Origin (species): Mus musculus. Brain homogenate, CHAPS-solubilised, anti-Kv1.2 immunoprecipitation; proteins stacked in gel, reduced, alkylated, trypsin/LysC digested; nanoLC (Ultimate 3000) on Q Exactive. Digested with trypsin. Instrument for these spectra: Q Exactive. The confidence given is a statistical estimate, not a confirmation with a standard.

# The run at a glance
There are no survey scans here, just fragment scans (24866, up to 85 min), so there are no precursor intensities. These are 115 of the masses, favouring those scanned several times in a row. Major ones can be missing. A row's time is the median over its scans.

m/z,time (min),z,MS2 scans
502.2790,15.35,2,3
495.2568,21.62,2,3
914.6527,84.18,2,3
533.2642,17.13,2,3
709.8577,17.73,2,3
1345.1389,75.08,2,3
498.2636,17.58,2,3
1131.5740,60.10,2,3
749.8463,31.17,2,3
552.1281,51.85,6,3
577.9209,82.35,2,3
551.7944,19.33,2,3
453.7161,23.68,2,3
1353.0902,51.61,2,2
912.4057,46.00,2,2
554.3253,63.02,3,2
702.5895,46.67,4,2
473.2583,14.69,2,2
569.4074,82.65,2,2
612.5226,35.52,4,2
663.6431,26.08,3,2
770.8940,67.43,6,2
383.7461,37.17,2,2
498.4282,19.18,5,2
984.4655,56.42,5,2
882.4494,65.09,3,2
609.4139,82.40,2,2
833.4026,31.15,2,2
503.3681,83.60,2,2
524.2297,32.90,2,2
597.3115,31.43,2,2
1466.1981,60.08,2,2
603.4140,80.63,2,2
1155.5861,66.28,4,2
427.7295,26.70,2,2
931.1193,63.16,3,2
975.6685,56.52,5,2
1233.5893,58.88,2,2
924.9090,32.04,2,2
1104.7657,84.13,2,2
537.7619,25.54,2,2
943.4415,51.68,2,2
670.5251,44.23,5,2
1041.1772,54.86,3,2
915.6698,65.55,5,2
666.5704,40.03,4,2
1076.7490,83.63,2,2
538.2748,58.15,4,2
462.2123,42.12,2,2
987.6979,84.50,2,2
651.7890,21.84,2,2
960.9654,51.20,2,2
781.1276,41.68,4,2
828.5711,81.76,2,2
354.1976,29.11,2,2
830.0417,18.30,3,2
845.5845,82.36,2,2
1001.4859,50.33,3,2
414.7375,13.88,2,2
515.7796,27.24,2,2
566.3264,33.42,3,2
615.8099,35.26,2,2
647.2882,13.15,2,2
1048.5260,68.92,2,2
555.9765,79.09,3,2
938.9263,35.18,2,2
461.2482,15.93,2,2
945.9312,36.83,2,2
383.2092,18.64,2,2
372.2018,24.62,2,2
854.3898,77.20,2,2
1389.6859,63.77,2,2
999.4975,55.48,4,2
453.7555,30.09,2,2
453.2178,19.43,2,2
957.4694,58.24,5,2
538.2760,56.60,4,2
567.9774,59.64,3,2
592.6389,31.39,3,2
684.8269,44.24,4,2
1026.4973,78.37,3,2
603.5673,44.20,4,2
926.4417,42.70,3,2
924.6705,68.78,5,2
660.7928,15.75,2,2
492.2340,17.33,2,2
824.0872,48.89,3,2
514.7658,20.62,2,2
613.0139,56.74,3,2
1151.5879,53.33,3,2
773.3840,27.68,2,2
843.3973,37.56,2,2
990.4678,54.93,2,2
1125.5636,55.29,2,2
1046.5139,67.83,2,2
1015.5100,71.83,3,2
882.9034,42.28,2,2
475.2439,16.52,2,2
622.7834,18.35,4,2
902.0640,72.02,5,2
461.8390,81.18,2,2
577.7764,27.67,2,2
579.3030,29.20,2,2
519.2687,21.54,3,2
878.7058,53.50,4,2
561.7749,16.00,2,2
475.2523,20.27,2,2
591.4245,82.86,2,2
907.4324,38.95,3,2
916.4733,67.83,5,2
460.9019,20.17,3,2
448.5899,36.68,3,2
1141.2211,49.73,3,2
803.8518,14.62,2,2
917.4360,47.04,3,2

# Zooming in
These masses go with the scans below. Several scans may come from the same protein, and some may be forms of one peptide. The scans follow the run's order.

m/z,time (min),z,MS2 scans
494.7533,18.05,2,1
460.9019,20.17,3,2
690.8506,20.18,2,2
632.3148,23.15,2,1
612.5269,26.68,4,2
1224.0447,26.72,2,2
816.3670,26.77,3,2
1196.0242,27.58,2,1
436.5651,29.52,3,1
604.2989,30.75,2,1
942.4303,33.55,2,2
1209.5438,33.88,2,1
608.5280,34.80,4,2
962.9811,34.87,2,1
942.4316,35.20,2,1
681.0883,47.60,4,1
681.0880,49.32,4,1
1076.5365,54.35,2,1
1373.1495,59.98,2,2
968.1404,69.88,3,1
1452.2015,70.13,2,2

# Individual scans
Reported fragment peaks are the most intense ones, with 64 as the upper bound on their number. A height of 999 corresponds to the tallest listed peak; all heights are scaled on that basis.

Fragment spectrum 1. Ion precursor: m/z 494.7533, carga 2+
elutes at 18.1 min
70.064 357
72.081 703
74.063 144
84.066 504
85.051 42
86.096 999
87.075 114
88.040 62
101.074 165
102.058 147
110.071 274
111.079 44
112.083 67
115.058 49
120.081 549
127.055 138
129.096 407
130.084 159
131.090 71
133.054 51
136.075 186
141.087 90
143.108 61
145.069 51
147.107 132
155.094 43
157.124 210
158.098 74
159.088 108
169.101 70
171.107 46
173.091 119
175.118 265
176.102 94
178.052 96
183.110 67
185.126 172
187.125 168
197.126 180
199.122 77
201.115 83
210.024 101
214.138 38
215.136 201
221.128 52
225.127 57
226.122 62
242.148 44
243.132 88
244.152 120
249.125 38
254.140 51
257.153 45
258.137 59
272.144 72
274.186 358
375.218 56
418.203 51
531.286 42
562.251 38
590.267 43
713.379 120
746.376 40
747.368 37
Identified fragments: -
Peptide call: unknown

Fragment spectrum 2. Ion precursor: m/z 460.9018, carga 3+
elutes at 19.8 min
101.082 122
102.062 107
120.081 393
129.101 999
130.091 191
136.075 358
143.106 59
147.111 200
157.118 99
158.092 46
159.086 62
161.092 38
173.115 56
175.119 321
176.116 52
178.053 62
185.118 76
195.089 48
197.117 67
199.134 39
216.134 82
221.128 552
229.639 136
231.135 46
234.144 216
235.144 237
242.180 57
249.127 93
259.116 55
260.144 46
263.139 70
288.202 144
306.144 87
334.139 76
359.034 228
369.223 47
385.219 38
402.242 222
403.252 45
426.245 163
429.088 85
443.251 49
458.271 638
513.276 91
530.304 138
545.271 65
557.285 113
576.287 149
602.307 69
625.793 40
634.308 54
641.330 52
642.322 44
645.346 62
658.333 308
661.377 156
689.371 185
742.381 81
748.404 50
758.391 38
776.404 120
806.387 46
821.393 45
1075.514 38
Identified fragments:
175.119 → y1 +R
288.202 → y2 +L
402.242 → y3 +N
530.304 → y4 +Q
806.387 → y6 +M[Oxidation]E
634.308 → y9++ +KFE[Carbamidomethyl]
158.092 → y1-NH3
385.219 → y3-NH3
513.276 → y4-NH3
641.330 → y5-H2O
642.322 → y5-NH3
742.381 → y6-CH4SO
1075.514 → y8-CH4SO
602.307 → y9-CH4SO++
625.793 → y9-NH3++
120.081 → immonium F
Peptide call: IKFE[Carbamidomethyl]M[Oxidation]EQNLR (confidence 0.60) / IK[Carbamidomethyl]FEM[Oxidation]EQNLR (confidence 0.05) / another sequence or form (confidence 0.35)
Same sequence; the site is what is uncertain.

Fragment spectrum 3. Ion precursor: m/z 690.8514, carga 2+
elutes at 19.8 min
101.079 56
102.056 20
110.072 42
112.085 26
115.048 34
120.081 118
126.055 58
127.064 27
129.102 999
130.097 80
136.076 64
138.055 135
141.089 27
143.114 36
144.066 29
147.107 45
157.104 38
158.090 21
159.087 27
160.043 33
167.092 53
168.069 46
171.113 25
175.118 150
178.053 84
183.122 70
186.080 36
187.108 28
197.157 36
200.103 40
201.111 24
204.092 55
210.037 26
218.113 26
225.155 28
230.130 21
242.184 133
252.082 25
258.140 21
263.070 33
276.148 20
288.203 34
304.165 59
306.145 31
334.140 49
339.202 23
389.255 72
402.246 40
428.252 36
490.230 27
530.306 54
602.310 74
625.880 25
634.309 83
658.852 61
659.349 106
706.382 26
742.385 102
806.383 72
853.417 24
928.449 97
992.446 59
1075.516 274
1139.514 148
Identified fragments:
175.118 → y1 +R
288.203 → y2 +L
402.246 → y3 +N
530.306 → y4 +Q
659.349 → y5 +E
806.383 → y6 +M[Oxidation]
992.446 → y7 +E[Carbamidomethyl]
1139.514 → y8 +F
634.309 → y9++ +K
242.184 → b2 +IK
389.255 → b3 +F
490.230 → b7++
158.090 → y1-NH3
742.385 → y6-CH4SO
928.449 → y7-CH4SO
1075.516 → y8-CH4SO
602.310 → y9-CH4SO++
658.852 → p-CH4SO++
102.056 → immonium E
120.081 → immonium F
Peptide call: IKFE[Carbamidomethyl]M[Oxidation]EQNLR (confidence 0.75) / another sequence or form (confidence 0.25)

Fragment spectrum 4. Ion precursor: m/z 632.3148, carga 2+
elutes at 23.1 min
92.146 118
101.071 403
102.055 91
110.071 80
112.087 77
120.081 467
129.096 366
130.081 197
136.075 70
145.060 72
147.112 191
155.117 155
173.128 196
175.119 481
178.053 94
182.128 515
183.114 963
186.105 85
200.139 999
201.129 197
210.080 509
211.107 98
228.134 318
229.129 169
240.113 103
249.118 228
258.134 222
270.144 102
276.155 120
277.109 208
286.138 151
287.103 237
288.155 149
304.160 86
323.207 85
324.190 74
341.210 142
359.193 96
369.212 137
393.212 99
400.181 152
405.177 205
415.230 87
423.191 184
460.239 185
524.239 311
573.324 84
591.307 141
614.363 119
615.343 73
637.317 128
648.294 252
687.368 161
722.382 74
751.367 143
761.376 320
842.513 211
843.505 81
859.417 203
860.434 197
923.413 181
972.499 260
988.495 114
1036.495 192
Identified fragments:
147.112 → y1 +K
276.155 → y2 +E
423.191 → y3 +M[Oxidation]
524.239 → y4 +T
637.317 → y5 +L
751.367 → y6 +N
923.413 → y7 +D[Carbamidomethyl]
1036.495 → y8 +L
228.134 → b2 +QV
359.193 → y3-CH4SO
405.177 → y3-H2O
460.239 → y4-CH4SO
573.324 → y5-CH4SO
687.368 → y6-CH4SO
859.417 → y7-CH4SO
972.499 → y8-CH4SO
211.107 → b2-NH3
323.207 → b3-H2O
324.190 → b3-NH3
722.382 → b6-H2O
101.071 → a1
200.139 → a2
400.181 → LD[Carbamidomethyl]N internal
102.055 → immonium E
Peptide call: QVLD[Carbamidomethyl]NLTM[Oxidation]EK (confidence 0.90)

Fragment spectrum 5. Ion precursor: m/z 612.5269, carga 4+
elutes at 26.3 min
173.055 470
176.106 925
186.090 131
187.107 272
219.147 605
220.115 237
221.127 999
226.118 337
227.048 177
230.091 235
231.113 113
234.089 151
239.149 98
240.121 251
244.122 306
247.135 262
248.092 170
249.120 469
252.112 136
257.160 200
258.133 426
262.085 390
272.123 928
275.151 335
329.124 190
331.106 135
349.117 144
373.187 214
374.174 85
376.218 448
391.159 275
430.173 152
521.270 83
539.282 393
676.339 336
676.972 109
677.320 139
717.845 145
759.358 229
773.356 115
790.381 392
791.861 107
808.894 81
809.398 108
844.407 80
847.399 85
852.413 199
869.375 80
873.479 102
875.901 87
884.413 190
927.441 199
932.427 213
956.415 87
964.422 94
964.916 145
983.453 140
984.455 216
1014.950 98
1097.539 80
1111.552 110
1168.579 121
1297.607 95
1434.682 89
Identified fragments:
376.218 → y3 +TQK
539.282 → y4 +Y
676.339 → y5 +H
226.118 → y5+++
790.381 → y6 +N
984.455 → y7 +H[Carbamidomethyl]
1097.539 → y8 +L
1168.579 → y9 +A
1434.682 → y11 +HE
717.845 → y11++
884.413 → y14++ +SVM[Oxidation]
964.422 → y15++ +C[Carbamidomethyl]
1014.950 → y16++ +T
676.972 → y16+++
173.055 → b2 +GD
272.123 → b3 +V
257.160 → y2-H2O
521.270 → y4-H2O
773.356 → y6-NH3
852.413 → y14-CH4SO++
875.901 → y14-NH3++
932.427 → y15-CH4SO++
331.106 → TC[Carbamidomethyl]S-H2O internal
349.117 → TC[Carbamidomethyl]S internal
964.916 → y15++ M+1
Peptide call: GDVFTC[Carbamidomethyl]SVM[Oxidation]HEALH[Carbamidomethyl]NHYTQK (confidence 0.55) / GDVFTC[Carbamidomethyl]SVM[Oxidation]HE[Carbamidomethyl]ALHNHYTQK (confidence 0.10) / GDVFTC[Carbamidomethyl]SVM[Oxidation]H[Carbamidomethyl]EALHNHYTQK (confidence 0.05) / another sequence or form (confidence 0.30)
Same sequence; the site is what is uncertain.

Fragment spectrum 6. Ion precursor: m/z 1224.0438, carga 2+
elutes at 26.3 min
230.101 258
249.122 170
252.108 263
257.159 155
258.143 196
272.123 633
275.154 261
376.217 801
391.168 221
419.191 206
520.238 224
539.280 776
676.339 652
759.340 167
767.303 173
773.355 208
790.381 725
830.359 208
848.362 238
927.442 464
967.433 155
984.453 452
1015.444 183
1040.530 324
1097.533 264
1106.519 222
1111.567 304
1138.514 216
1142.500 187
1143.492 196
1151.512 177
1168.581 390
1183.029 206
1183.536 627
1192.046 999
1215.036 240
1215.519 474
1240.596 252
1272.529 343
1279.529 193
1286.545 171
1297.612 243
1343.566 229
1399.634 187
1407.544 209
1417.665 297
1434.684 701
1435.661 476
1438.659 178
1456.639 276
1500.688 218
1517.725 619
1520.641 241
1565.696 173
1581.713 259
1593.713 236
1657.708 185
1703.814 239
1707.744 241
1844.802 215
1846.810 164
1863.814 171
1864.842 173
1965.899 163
Identified fragments:
376.217 → y3 +TQK
539.280 → y4 +Y
676.339 → y5 +H
790.381 → y6 +N
927.442 → y7 +H
1040.530 → y8 +L
1111.567 → y9 +A
1240.596 → y10 +E
1434.684 → y11 +H[Carbamidomethyl]
1581.713 → y12 +M[Oxidation]
272.123 → b3 +GDV
419.191 → b4 +F
520.238 → b5 +T
767.303 → b7 +C[Carbamidomethyl]S
1407.544 → b12
1520.641 → b13 +L
1657.708 → b14 +H
257.159 → y2-H2O
258.143 → y2-NH3
773.355 → y6-NH3
1417.665 → y11-NH3
1517.725 → y12-CH4SO
1703.814 → y14-CH4SO
848.362 → b8-H2O
1272.529 → b11-CH4SO
1343.566 → b12-CH4SO
1456.639 → b13-CH4SO
1593.713 → b14-CH4SO
1707.744 → b15-CH4SO
1844.802 → b16-CH4SO
1192.046 → p-CH4SO++
1215.036 → p-H2O++
1215.519 → p-NH3++
249.122 → FT internal
252.108 → HN internal
Peptide call: GDVFTC[Carbamidomethyl]SVM[Oxidation]H[Carbamidomethyl]EALHNHYTQK (confidence 0.40) / GDVFTC[Carbamidomethyl]SVM[Oxidation]HE[Carbamidomethyl]ALHNHYTQK (confidence 0.25) / another sequence or form (confidence 0.35)
Same sequence; the site is what is uncertain.

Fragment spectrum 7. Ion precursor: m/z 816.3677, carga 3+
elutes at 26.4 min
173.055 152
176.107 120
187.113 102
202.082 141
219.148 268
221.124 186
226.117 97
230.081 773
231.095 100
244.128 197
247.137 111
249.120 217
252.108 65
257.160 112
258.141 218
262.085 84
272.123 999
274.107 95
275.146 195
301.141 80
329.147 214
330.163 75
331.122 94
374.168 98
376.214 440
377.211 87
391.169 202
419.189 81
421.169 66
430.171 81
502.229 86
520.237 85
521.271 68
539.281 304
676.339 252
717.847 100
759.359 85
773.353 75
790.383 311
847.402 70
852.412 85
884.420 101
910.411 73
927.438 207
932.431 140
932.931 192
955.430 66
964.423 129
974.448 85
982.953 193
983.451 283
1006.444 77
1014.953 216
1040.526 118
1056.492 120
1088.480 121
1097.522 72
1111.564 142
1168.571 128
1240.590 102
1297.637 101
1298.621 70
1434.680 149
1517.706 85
Identified fragments:
376.214 → y3 +TQK
539.281 → y4 +Y
676.339 → y5 +H
790.383 → y6 +N
927.438 → y7 +H
1040.526 → y8 +L
1111.564 → y9 +A
1240.590 → y10 +E
1434.680 → y11 +H[Carbamidomethyl]
717.847 → y11++
884.420 → y14++ +SVM[Oxidation]
964.423 → y15++ +C[Carbamidomethyl]
1014.953 → y16++ +T
1088.480 → y17++ +F
173.055 → b2 +GD
272.123 → b3 +V
419.189 → b4 +F
520.237 → b5 +T
257.160 → y2-H2O
258.141 → y2-NH3
521.271 → y4-H2O
330.163 → y5-NH3++
773.353 → y6-NH3
910.411 → y7-NH3
852.412 → y14-CH4SO++
932.431 → y15-CH4SO++
955.430 → y15-H2O++
982.953 → y16-CH4SO++
1006.444 → y16-NH3++
502.229 → b5-H2O
244.128 → a3
249.120 → FT internal
252.108 → HN internal
262.085 → TC[Carbamidomethyl] internal
932.931 → y15-CH4SO++ M+1
983.451 → y16-CH4SO++ M+1
Peptide call: GDVFTC[Carbamidomethyl]SVM[Oxidation]H[Carbamidomethyl]EALHNHYTQK (confidence 0.40) / GDVFTC[Carbamidomethyl]SVM[Oxidation]HE[Carbamidomethyl]ALHNHYTQK (confidence 0.35) / another sequence or form (confidence 0.25)
Same sequence; the site is what is uncertain.

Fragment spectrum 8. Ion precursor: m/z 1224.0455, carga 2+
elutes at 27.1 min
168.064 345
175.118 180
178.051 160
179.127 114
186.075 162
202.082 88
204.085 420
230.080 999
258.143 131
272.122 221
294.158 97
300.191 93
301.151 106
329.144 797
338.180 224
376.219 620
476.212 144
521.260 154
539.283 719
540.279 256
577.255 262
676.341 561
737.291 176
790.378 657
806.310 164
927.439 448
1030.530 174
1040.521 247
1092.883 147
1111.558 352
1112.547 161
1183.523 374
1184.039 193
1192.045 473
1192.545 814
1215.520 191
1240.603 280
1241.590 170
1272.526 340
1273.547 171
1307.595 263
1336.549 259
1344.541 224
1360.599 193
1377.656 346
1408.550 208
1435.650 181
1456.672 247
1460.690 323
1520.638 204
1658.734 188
Identified fragments:
376.219 → y3 +TQK
539.283 → y4 +Y
676.341 → y5 +H
790.378 → y6 +N
927.439 → y7 +H
1040.521 → y8 +L
1111.558 → y9 +A
1240.603 → y10 +E
1377.656 → y11 +H
230.080 → b2 +[Carbamidomethyl]-GD
329.144 → b3 +V
476.212 → b4 +F
577.255 → b5 +T
737.291 → b6 +C[Carbamidomethyl]
1336.549 → b11
1520.638 → b13 +AL
258.143 → y2-NH3
1460.690 → y12-CH4SO
806.310 → b7-H2O
1272.526 → b11-CH4SO
202.082 → a2
301.151 → a3
1192.045 → p-CH4SO++
1215.520 → p-NH3++
1192.545 → p-CH4SO++ M+1
Peptide call: [Carbamidomethyl]-GDVFTC[Carbamidomethyl]SVM[Oxidation]HEALHNHYTQK (confidence 0.65) / GD[Carbamidomethyl]VFTC[Carbamidomethyl]SVM[Oxidation]HEALHNHYTQK (confidence 0.05) / another sequence or form (confidence 0.30)
Same sequence; the site is what is uncertain.

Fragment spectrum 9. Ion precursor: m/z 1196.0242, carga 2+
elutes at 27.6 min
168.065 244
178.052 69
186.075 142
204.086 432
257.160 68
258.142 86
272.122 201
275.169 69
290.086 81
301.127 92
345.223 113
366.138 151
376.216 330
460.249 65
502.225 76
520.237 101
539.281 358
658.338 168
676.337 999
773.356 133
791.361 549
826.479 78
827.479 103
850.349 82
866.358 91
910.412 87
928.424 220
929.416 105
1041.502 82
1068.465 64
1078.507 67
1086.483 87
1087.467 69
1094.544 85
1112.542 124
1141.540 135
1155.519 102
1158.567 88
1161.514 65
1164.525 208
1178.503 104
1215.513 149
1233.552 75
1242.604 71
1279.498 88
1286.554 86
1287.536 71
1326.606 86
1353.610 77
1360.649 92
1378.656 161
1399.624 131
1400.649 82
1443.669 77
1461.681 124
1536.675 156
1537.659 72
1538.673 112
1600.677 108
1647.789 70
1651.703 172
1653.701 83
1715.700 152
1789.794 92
Identified fragments:
275.169 → y2 +QK
376.216 → y3 +T
539.281 → y4 +Y
676.337 → y5 +H
791.361 → y6 +N[Deamidated]
928.424 → y7 +H
1041.502 → y8 +L
1112.542 → y9 +A
272.122 → b3 +GDV
520.237 → b5 +FT
866.358 → b8 +C[Carbamidomethyl]SV
1279.498 → b11 +M[Oxidation]HE
1600.677 → b14 +ALH
1715.700 → b15 +N[Deamidated]
257.160 → y2-H2O
258.142 → y2-NH3
773.356 → y6-H2O
910.412 → y7-H2O
1461.681 → y12-CH4SO
502.225 → b5-H2O
1399.624 → b13-CH4SO
1536.675 → b14-CH4SO
1651.703 → b15-CH4SO
301.127 → HY internal
Peptide call: GDVFTC[Carbamidomethyl]SVM[Oxidation]HEALHN[Deamidated]HYTQK (confidence 0.99)

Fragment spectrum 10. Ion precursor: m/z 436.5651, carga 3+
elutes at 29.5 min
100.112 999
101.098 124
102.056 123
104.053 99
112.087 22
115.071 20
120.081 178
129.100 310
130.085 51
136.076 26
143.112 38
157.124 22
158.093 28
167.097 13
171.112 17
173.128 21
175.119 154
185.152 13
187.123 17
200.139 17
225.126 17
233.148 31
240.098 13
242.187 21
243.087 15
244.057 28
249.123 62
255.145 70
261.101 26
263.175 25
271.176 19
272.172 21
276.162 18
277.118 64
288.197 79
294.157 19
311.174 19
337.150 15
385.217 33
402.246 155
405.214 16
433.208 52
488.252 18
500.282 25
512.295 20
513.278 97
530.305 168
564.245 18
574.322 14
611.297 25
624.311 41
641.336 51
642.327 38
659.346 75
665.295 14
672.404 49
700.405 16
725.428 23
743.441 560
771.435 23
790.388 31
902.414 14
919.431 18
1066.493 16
Identified fragments:
175.119 → y1 +R
402.246 → y3 +NL
530.305 → y4 +Q
659.346 → y5 +E
790.388 → y6 +M
919.431 → y7 +E
1066.493 → y8 +F
242.187 → b2 +IK
158.093 → y1-NH3
271.176 → y2-NH3
385.217 → y3-NH3
512.295 → y4-H2O
513.278 → y4-NH3
641.336 → y5-H2O
642.327 → y5-NH3
500.282 → b4-H2O
405.214 → KFE internal
102.056 → immonium E
104.053 → immonium M
112.087 → immonium R-NH3
120.081 → immonium F
Peptide call: IKFEMEQNLR (confidence 0.99)

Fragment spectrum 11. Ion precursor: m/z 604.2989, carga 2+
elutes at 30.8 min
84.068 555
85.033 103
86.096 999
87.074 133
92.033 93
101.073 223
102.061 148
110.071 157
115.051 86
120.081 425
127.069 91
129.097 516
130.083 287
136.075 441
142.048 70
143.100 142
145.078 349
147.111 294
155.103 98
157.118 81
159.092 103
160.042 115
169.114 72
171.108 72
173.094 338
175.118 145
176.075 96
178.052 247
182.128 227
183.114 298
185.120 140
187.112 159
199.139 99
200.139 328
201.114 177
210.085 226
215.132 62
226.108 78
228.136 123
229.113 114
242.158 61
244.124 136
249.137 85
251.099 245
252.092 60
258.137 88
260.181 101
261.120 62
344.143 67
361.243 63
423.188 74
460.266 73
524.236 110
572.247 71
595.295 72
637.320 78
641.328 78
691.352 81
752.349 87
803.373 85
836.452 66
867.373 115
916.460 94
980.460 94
Relative to scan 4, this peptide measures about 56.03 Da lighter. Shared peaks include that scan's b2, y1, y3, y4 and y5. Shifted by that mass: scan 4's y7 to 867.373, y8 to 980.460.
Identified fragments:
147.111 → y1 +K
423.188 → y3 +M[Oxidation]E
524.236 → y4 +T
637.320 → y5 +L
752.349 → y6 +N[Deamidated]
867.373 → y7 +D
980.460 → y8 +L
228.136 → b2 +QV
803.373 → y7-CH4SO
916.460 → y8-CH4SO
200.139 → a2
595.295 → p-H2O++
344.143 → LDN[Deamidated] internal
86.096 → immonium L/I
Peptide call: QVLDN[Deamidated]LTM[Oxidation]EK (confidence 0.90)

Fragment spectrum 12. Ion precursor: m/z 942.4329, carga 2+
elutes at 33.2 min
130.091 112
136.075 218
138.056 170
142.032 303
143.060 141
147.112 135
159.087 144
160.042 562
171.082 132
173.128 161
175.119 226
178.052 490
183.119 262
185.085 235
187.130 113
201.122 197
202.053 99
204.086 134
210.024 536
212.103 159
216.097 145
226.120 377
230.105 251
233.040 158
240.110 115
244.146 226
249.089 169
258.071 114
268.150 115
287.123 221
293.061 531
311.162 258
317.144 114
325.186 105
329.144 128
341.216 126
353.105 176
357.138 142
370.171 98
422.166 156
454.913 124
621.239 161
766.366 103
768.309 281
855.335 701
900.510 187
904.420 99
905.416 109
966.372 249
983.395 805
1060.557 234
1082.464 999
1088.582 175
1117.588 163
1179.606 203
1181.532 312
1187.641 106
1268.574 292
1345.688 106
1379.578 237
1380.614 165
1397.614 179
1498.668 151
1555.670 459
Identified fragments:
621.239 → y5
768.309 → y6 +F
855.335 → y7 +S
983.395 → y8 +Q
1082.464 → y9 +V
1181.532 → y10 +V
1268.574 → y11 +S
1397.614 → y12 +T[Formyl]
1498.668 → y13 +T
1555.670 → y14 +G
201.122 → b2 +VT
966.372 → y8-NH3
1379.578 → y12-H2O
173.128 → a2
Peptide call: VTQGTT[Formyl]SVVQSFNRGDC[Carbamidomethyl] (confidence 0.80) / VTQGTTS[Formyl]VVQSFNRGDC[Carbamidomethyl] (confidence 0.05) / another sequence or form (confidence 0.15)
Same sequence; the site is what is uncertain.

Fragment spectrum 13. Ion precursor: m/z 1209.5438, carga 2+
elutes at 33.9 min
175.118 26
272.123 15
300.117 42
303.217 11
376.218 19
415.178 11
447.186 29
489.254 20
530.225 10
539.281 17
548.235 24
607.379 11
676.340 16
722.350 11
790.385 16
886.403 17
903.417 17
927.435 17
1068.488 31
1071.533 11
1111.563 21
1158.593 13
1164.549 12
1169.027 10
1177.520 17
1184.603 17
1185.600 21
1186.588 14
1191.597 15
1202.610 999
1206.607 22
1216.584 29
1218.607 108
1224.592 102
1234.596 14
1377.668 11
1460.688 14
Identified fragments:
376.218 → y3 +TQK
539.281 → y4 +Y
676.340 → y5 +H
790.385 → y6 +N
927.435 → y7 +H
1111.563 → y9 +AL
1377.668 → y11 +HE
300.117 → b3 +[Formyl]-GDV
447.186 → b4 +F
548.235 → b5 +T
530.225 → b5-H2O
272.123 → a3
Peptide call: [Formyl]-GDVFTC[Carbamidomethyl]SVM[Oxidation]HEALHNHYTQK (confidence 0.35) / another sequence or form (confidence 0.65)

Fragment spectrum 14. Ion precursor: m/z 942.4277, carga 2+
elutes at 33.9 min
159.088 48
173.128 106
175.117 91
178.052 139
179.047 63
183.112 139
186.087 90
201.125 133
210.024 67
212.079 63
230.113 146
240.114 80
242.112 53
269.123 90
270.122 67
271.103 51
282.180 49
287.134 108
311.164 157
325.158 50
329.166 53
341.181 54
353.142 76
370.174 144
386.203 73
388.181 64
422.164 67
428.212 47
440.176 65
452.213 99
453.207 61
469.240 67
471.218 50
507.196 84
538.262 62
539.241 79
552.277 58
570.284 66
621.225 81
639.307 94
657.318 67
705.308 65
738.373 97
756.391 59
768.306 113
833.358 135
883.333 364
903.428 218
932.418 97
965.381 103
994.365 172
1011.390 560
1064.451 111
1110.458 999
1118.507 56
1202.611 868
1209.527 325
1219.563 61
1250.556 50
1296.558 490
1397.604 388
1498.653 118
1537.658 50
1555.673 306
Identified fragments:
179.047 → y1 +C[Carbamidomethyl]
507.196 → y4 +RGD
768.306 → y6 +FN
883.333 → y7 +S[Formyl]
1011.390 → y8 +Q
1110.458 → y9 +V
1209.527 → y10 +V
1296.558 → y11 +S
1397.604 → y12 +T
1498.653 → y13 +T
1555.673 → y14 +G
201.125 → b2 +VT
386.203 → b4 +QG
994.365 → y8-NH3
1537.658 → y14-H2O
833.358 → y15-H2O++
183.112 → b2-H2O
469.240 → b5-H2O
570.284 → b6-H2O
657.318 → b7-H2O
756.391 → b8-H2O
173.128 → a2
186.087 → QG internal
230.113 → TQ internal
269.123 → TQG-H2O internal
287.134 → TQG internal
388.181 → TQGT internal
Peptide call: VTQGTTSVVQS[Formyl]FNRGDC[Carbamidomethyl] (confidence 0.90)

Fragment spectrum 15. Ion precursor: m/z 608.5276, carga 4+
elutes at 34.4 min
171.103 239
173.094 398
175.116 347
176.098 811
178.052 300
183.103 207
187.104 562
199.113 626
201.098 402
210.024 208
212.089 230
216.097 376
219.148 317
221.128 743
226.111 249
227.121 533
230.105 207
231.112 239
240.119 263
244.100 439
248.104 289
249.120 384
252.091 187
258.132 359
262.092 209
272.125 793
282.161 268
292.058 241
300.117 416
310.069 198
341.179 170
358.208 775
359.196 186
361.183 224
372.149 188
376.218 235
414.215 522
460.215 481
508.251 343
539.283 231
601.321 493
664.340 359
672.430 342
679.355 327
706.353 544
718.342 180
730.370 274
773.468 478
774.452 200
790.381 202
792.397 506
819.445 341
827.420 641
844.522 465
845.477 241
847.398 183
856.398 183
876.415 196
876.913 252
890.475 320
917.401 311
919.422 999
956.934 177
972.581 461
Identified fragments:
376.218 → y3 +TQK
539.283 → y4 +Y
790.381 → y6 +NH
876.415 → y14++
272.125 → b3 +GDV
358.208 → y3-H2O
359.196 → y3-NH3
876.913 → y14++ M+1
Peptide call: GDVFTC[Carbamidomethyl]SVMHE[Carbamidomethyl]ALHNHYTQK (confidence 0.10) / GDVFTC[Carbamidomethyl]SVMHEALH[Carbamidomethyl]NHYTQK (confidence 0.10) / GDVFTC[Carbamidomethyl]SVMH[Carbamidomethyl]EALHNHYTQK (confidence 0.10) / GDVFTC[Carbamidomethyl]SVMHEALHNH[Carbamidomethyl]YTQK (confidence 0.05) / another sequence or form (confidence 0.65)
Same sequence; the site is what is uncertain.

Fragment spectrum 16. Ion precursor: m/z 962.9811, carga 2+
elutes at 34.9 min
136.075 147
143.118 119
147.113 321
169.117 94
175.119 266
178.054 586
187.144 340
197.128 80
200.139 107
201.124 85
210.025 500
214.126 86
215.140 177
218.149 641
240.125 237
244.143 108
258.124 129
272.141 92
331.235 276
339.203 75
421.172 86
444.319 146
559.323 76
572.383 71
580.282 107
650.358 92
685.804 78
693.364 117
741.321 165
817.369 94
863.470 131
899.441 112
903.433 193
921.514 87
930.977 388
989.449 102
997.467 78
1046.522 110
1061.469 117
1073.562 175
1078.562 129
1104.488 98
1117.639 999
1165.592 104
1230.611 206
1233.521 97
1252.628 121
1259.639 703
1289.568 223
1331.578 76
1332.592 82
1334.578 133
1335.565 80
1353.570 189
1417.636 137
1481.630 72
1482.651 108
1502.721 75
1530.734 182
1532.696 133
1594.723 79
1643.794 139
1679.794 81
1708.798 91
Identified fragments:
147.113 → y1 +K
218.149 → y2 +A
331.235 → y3 +I
444.319 → y4 +L
572.383 → y5 +Q
215.140 → b2 +TL
1061.469 → b8
1353.570 → b10 +YE
1481.630 → b11 +Q
741.321 → b11++
1594.723 → b12 +L
200.139 → y2-H2O
201.124 → y2-NH3
197.128 → b2-H2O
997.467 → b8-CH4SO
1335.565 → b10-H2O
1417.636 → b11-CH4SO
187.144 → a2
930.977 → p-CH4SO++
421.172 → YEQ internal
136.075 → immonium Y
Peptide call: TLNDM[Oxidation]RQE[Carbamidomethyl]YEQLIAK (confidence 0.35) / TLND[Carbamidomethyl]M[Oxidation]RQEYEQLIAK (confidence 0.30) / TLNDM[Oxidation]RQEYE[Carbamidomethyl]QLIAK (confidence 0.05) / another sequence or form (confidence 0.30)
Same sequence; the site is what is uncertain.

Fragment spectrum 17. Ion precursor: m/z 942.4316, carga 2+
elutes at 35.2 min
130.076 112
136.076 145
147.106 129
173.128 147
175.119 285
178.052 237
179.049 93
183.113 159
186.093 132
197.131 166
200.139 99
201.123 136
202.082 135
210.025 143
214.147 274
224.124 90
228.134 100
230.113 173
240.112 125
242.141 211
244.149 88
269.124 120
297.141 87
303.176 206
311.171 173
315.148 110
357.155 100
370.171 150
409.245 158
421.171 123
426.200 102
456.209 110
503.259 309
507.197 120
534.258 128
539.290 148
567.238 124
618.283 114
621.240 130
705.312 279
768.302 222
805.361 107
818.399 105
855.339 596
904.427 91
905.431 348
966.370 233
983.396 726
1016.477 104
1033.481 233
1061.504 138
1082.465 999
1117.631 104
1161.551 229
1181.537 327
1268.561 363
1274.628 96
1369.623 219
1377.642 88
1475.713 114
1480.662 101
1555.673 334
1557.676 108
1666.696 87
The same precursor as scan 14. A modification may sit on another residue here, which would move the fragments between the two sites. Recurring here: that scan's b2, y1, y4, y6 and y14.
Identified fragments:
179.049 → y1 +C[Carbamidomethyl]
507.197 → y4 +RGD
621.240 → y5 +N
768.302 → y6 +F
855.339 → y7 +S
983.396 → y8 +Q
1082.465 → y9 +V
1181.537 → y10 +V
1268.561 → y11 +S
1369.623 → y12 +T
1555.673 → y14 +GT[Formyl]
201.123 → b2 +VT
1377.642 → b13
966.370 → y8-NH3
1480.662 → y13-H2O
1666.696 → y15-NH3
183.113 → b2-H2O
311.171 → b3-H2O
173.128 → a2
200.139 → VQ-CO internal
228.134 → VQ internal
230.113 → TQ internal
Peptide call: VTQGT[Formyl]TSVVQSFNRGDC[Carbamidomethyl] (confidence 0.85) / another sequence or form (confidence 0.15)

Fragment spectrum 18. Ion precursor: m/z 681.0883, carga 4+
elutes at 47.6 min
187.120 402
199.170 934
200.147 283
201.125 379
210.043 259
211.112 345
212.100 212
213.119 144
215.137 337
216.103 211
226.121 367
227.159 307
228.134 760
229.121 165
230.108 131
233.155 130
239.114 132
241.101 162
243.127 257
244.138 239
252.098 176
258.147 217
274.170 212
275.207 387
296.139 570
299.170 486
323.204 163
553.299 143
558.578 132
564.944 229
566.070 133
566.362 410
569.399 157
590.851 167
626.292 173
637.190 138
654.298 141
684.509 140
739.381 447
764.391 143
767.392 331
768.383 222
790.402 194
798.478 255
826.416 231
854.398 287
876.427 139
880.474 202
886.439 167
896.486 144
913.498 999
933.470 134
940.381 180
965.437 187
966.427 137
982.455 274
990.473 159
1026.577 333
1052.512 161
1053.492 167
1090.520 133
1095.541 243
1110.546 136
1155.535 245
Identified fragments: -
Peptide call: unassigned

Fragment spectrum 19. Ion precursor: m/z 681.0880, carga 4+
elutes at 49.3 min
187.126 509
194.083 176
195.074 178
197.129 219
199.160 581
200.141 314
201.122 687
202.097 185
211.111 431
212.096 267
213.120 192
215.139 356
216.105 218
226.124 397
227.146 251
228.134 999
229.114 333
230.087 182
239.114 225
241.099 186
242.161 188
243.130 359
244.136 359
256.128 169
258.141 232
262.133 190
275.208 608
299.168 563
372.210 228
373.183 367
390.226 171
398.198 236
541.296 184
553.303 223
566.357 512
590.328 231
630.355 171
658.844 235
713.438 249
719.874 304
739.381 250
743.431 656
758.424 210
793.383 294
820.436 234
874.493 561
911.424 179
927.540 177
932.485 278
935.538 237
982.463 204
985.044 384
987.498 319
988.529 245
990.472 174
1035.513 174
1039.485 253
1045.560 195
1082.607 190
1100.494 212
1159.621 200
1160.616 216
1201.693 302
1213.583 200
Identified fragments:
275.208 → y2 +KK
553.303 → y4 +YD
739.381 → y5 +W
982.463 → y7 +QD
228.134 → b2 +VQ
299.168 → b3 +A
541.296 → b5 +LE
211.111 → b2-NH3
200.141 → a2
Peptide call: VQALEEANNDLENK[Carboxymethyl]IQDWYDKK (confidence 0.35) / another sequence or form (confidence 0.65)

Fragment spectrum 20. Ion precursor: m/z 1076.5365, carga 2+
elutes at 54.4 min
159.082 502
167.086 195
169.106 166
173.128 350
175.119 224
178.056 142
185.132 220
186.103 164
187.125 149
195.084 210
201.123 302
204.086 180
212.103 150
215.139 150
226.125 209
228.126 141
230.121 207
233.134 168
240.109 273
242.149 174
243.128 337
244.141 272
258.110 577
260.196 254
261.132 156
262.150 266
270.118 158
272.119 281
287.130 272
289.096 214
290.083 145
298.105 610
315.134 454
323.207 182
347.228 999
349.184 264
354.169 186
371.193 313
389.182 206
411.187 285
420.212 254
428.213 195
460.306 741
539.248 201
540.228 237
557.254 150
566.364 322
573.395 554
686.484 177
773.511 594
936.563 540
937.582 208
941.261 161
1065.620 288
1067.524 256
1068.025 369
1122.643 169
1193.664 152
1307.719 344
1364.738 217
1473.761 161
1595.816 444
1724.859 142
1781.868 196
Identified fragments:
260.196 → y2 +IK
347.228 → y3 +S
460.306 → y4 +L
573.395 → y5 +L
686.484 → y6 +L
773.511 → y7 +S
936.563 → y8 +Y
1065.620 → y9 +E
1193.664 → y10 +Q
1307.719 → y11 +N
1595.816 → y13 +C[Carbamidomethyl]Q
1724.859 → y14 +E
315.134 → b2 +QE[Carbamidomethyl]
428.213 → b3 +I
557.254 → b4 +E
298.105 → b2-NH3
411.187 → b3-NH3
539.248 → b4-H2O
540.228 → b4-NH3
287.130 → a2
1067.524 → p-H2O++
1068.025 → p-NH3++
173.128 → SL-CO internal
201.123 → SL internal
258.110 → QE internal
289.096 → C[Carbamidomethyl]Q internal
Peptide call: QE[Carbamidomethyl]IEC[Carbamidomethyl]QNQEYSLLLSIK (confidence 0.60) / QEIE[Carbamidomethyl]C[Carbamidomethyl]QNQEYSLLLSIK (confidence 0.05) / another sequence or form (confidence 0.35)
Same sequence; the site is what is uncertain.

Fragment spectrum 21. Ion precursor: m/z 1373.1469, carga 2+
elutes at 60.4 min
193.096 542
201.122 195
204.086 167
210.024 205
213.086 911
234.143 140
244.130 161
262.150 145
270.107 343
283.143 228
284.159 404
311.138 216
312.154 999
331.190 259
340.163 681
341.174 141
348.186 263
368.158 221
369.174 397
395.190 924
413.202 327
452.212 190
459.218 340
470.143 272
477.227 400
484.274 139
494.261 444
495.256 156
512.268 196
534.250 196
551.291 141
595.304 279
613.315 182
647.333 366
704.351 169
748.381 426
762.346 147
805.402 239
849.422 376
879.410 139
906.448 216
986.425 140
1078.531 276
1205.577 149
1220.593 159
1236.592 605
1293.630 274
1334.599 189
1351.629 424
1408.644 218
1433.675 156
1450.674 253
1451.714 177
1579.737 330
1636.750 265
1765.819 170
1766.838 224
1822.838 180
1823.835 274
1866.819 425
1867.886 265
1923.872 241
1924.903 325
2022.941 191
Identified fragments:
234.143 → y2 +SK
348.186 → y3 +N
477.227 → y4 +E
647.333 → y6 +GI
748.381 → y7 +T
849.422 → y8 +T
1078.531 → y10 +TQ
1236.592 → y12 +GT
1351.629 → y13 +D
1450.674 → y14 +V
1636.750 → y15 +E[Carbamidomethyl]
1822.838 → y16 +W
1923.872 → y17 +T
2022.941 → y18 +V
311.138 → b2 +YF
459.218 → y4-H2O
1334.599 → y13-NH3
1433.675 → y14-NH3
283.143 → a2
312.154 → PDV internal
413.202 → PDVT internal
512.268 → PDVTV internal
613.315 → PDVTVT internal
1823.835 → y16 M+1
Peptide call: YFPDVTVTWE[Carbamidomethyl]VDGTTQTTGIENSK (confidence 0.40) / YFPD[Carbamidomethyl]VTVTWEVDGTTQTTGIENSK (confidence 0.20) / [Carbamidomethyl]-YFPDVTVTWEVDGTTQTTGIENSK (confidence 0.10) / another sequence or form (confidence 0.30)
Same sequence; the site is what is uncertain.

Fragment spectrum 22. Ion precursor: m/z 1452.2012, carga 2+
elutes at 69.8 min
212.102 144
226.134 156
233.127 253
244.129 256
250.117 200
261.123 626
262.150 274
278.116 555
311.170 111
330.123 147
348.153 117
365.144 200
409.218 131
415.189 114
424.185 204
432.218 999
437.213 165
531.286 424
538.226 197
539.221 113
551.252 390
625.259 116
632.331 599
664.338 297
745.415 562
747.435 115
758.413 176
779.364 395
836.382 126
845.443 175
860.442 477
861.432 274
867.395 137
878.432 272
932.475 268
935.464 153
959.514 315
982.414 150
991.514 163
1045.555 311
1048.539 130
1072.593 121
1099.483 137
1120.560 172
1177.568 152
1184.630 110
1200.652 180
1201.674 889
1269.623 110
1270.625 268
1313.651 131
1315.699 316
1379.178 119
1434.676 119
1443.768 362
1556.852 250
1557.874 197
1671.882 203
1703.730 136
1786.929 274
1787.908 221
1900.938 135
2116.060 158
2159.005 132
Identified fragments:
432.218 → y4
531.286 → y5 +V
632.331 → y6 +T
745.415 → y7 +L
860.442 → y8 +D
959.514 → y9 +V
1072.593 → y10 +I
1200.652 → y11 +Q
1315.699 → y12 +D
1443.768 → y13 +K
1556.852 → y14 +L
1671.882 → y15 +D
1786.929 → y16 +D
2116.060 → y19 +N[Deamidated]TI
1313.651 → y23++
278.116 → b2 +NY
365.144 → b3 +S
625.259 → b5 +PY
1703.730 → b14
2159.005 → b18
244.129 → y2-NH3
415.189 → y4-NH3
1099.483 → b9-H2O
250.117 → a2
233.127 → PY-CO internal
261.123 → PY internal
348.153 → YSP internal
424.185 → PYY internal
Peptide call: NYSPYYN[Deamidated]TIDDLKDQIVDLTVGNNK (confidence 0.90)

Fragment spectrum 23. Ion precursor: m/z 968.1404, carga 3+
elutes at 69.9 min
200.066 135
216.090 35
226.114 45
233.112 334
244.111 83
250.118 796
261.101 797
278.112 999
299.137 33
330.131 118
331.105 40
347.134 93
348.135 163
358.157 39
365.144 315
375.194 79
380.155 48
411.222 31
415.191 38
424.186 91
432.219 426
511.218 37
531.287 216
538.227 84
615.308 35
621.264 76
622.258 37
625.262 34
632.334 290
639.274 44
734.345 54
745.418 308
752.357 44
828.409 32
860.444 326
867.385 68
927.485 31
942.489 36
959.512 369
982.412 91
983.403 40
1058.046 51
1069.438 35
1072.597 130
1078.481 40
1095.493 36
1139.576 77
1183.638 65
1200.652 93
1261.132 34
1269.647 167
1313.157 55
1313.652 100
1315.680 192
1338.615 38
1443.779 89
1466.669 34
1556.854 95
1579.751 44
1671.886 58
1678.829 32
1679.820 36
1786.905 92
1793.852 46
Compared with scan 22, this peptide measures about 0.99 Da lighter. Recurring here: scan 22's y9, y10, y11, y12, y13, y14, y15 and y16. Moved by the same mass, divided by the ion's charge: scan 22's y23++ to 1313.157.
Identified fragments:
375.194 → y3 +NNK
432.219 → y4 +G
531.287 → y5 +V
632.334 → y6 +T
745.418 → y7 +L
860.444 → y8 +D
959.512 → y9 +V
1072.597 → y10 +I
1200.652 → y11 +Q
1315.680 → y12 +D
1443.779 → y13 +K
1556.854 → y14 +L
1671.886 → y15 +D
1786.905 → y16 +D
1058.046 → y19++ +NTI
1139.576 → y20++ +Y
1313.157 → y23++ +SPY
278.112 → b2 +NY
365.144 → b3 +S
625.262 → b5 +PY
415.191 → y4-NH3
615.308 → y6-NH3
942.489 → y9-NH3
1183.638 → y11-NH3
1261.132 → y22-NH3++
347.134 → b3-H2O
250.118 → a2
424.186 → PYY internal
511.218 → YSPY internal
538.227 → PYYN internal
639.274 → PYYNT internal
752.357 → PYYNTI internal
1313.652 → y23++ M+1
Peptide call: NYSPYYNTIDDLKDQIVDLTVGNNK (confidence 0.99)

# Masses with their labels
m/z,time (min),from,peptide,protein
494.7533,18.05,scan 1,not assigned,-
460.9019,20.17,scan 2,IKFE[Carbamidomethyl]M[Oxidation]EQNLR (uncertain),"KRT9 of Homo sapiens (or a close relative), a contaminant, if the peptide is right"
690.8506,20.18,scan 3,IKFE[Carbamidomethyl]M[Oxidation]EQNLR (uncertain),"KRT9 of Homo sapiens (or a close relative), a contaminant, if the peptide is right"
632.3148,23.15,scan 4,QVLD[Carbamidomethyl]NLTM[Oxidation]EK,"KRT9 of Homo sapiens (or a close relative), a contaminant"
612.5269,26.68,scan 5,GDVFTC[Carbamidomethyl]SVM[Oxidation]HEALH[Carbamidomethyl]NHYTQK (uncertain),-
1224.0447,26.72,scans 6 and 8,[Carbamidomethyl]-GDVFTC[Carbamidomethyl]SVM[Oxidation]HEALHNHYTQK (uncertain),-
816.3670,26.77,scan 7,GDVFTC[Carbamidomethyl]SVM[Oxidation]H[Carbamidomethyl]EALHNHYTQK (only a guess),-
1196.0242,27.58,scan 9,GDVFTC[Carbamidomethyl]SVM[Oxidation]HEALHN[Deamidated]HYTQK,-
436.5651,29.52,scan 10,IKFEMEQNLR,"KRT9 of Homo sapiens (or a close relative), a contaminant"
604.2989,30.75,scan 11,QVLDN[Deamidated]LTM[Oxidation]EK,"KRT9 of Homo sapiens (or a close relative), a contaminant"
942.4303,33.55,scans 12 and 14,VTQGTTSVVQS[Formyl]FNRGDC[Carbamidomethyl],-
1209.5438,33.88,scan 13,[Formyl]-GDVFTC[Carbamidomethyl]SVM[Oxidation]HEALHNHYTQK (only a guess),-
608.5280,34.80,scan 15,GDVFTC[Carbamidomethyl]SVMHE[Carbamidomethyl]ALHNHYTQK (only a guess),-
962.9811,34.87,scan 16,TLNDM[Oxidation]RQE[Carbamidomethyl]YEQLIAK (only a guess),"KRT9 of Homo sapiens (or a close relative), a contaminant, if the peptide is right"
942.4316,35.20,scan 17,VTQGT[Formyl]TSVVQSFNRGDC[Carbamidomethyl],-
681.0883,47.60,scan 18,not assigned,-
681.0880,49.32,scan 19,VQALEEANNDLENK[Carboxymethyl]IQDWYDKK (only a guess),"KRT9 of Homo sapiens (or a close relative), a contaminant, if the peptide is right"
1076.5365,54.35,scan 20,QE[Carbamidomethyl]IEC[Carbamidomethyl]QNQEYSLLLSIK (uncertain),"KRT9 of Homo sapiens (or a close relative), a contaminant, if the peptide is right"
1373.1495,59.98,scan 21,YFPDVTVTWE[Carbamidomethyl]VDGTTQTTGIENSK (only a guess),-
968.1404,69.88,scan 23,NYSPYYNTIDDLKDQIVDLTVGNNK,"KRT9 of Homo sapiens (or a close relative), a contaminant"
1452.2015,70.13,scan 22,NYSPYYN[Deamidated]TIDDLKDQIVDLTVGNNK,"KRT9 of Homo sapiens (or a close relative), a contaminant"

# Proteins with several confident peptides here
- Scans 4, 10, 11, 22 and 23: 3 peptides of Keratin, type I cytoskeletal 9 (KRT9, P35527, Homo sapiens), a common contaminant. These scans cover residues 200-224, 241-250 and 262-271 of its 623 residues. Scans 2, 3, 16, 19 and 20 may belong here too.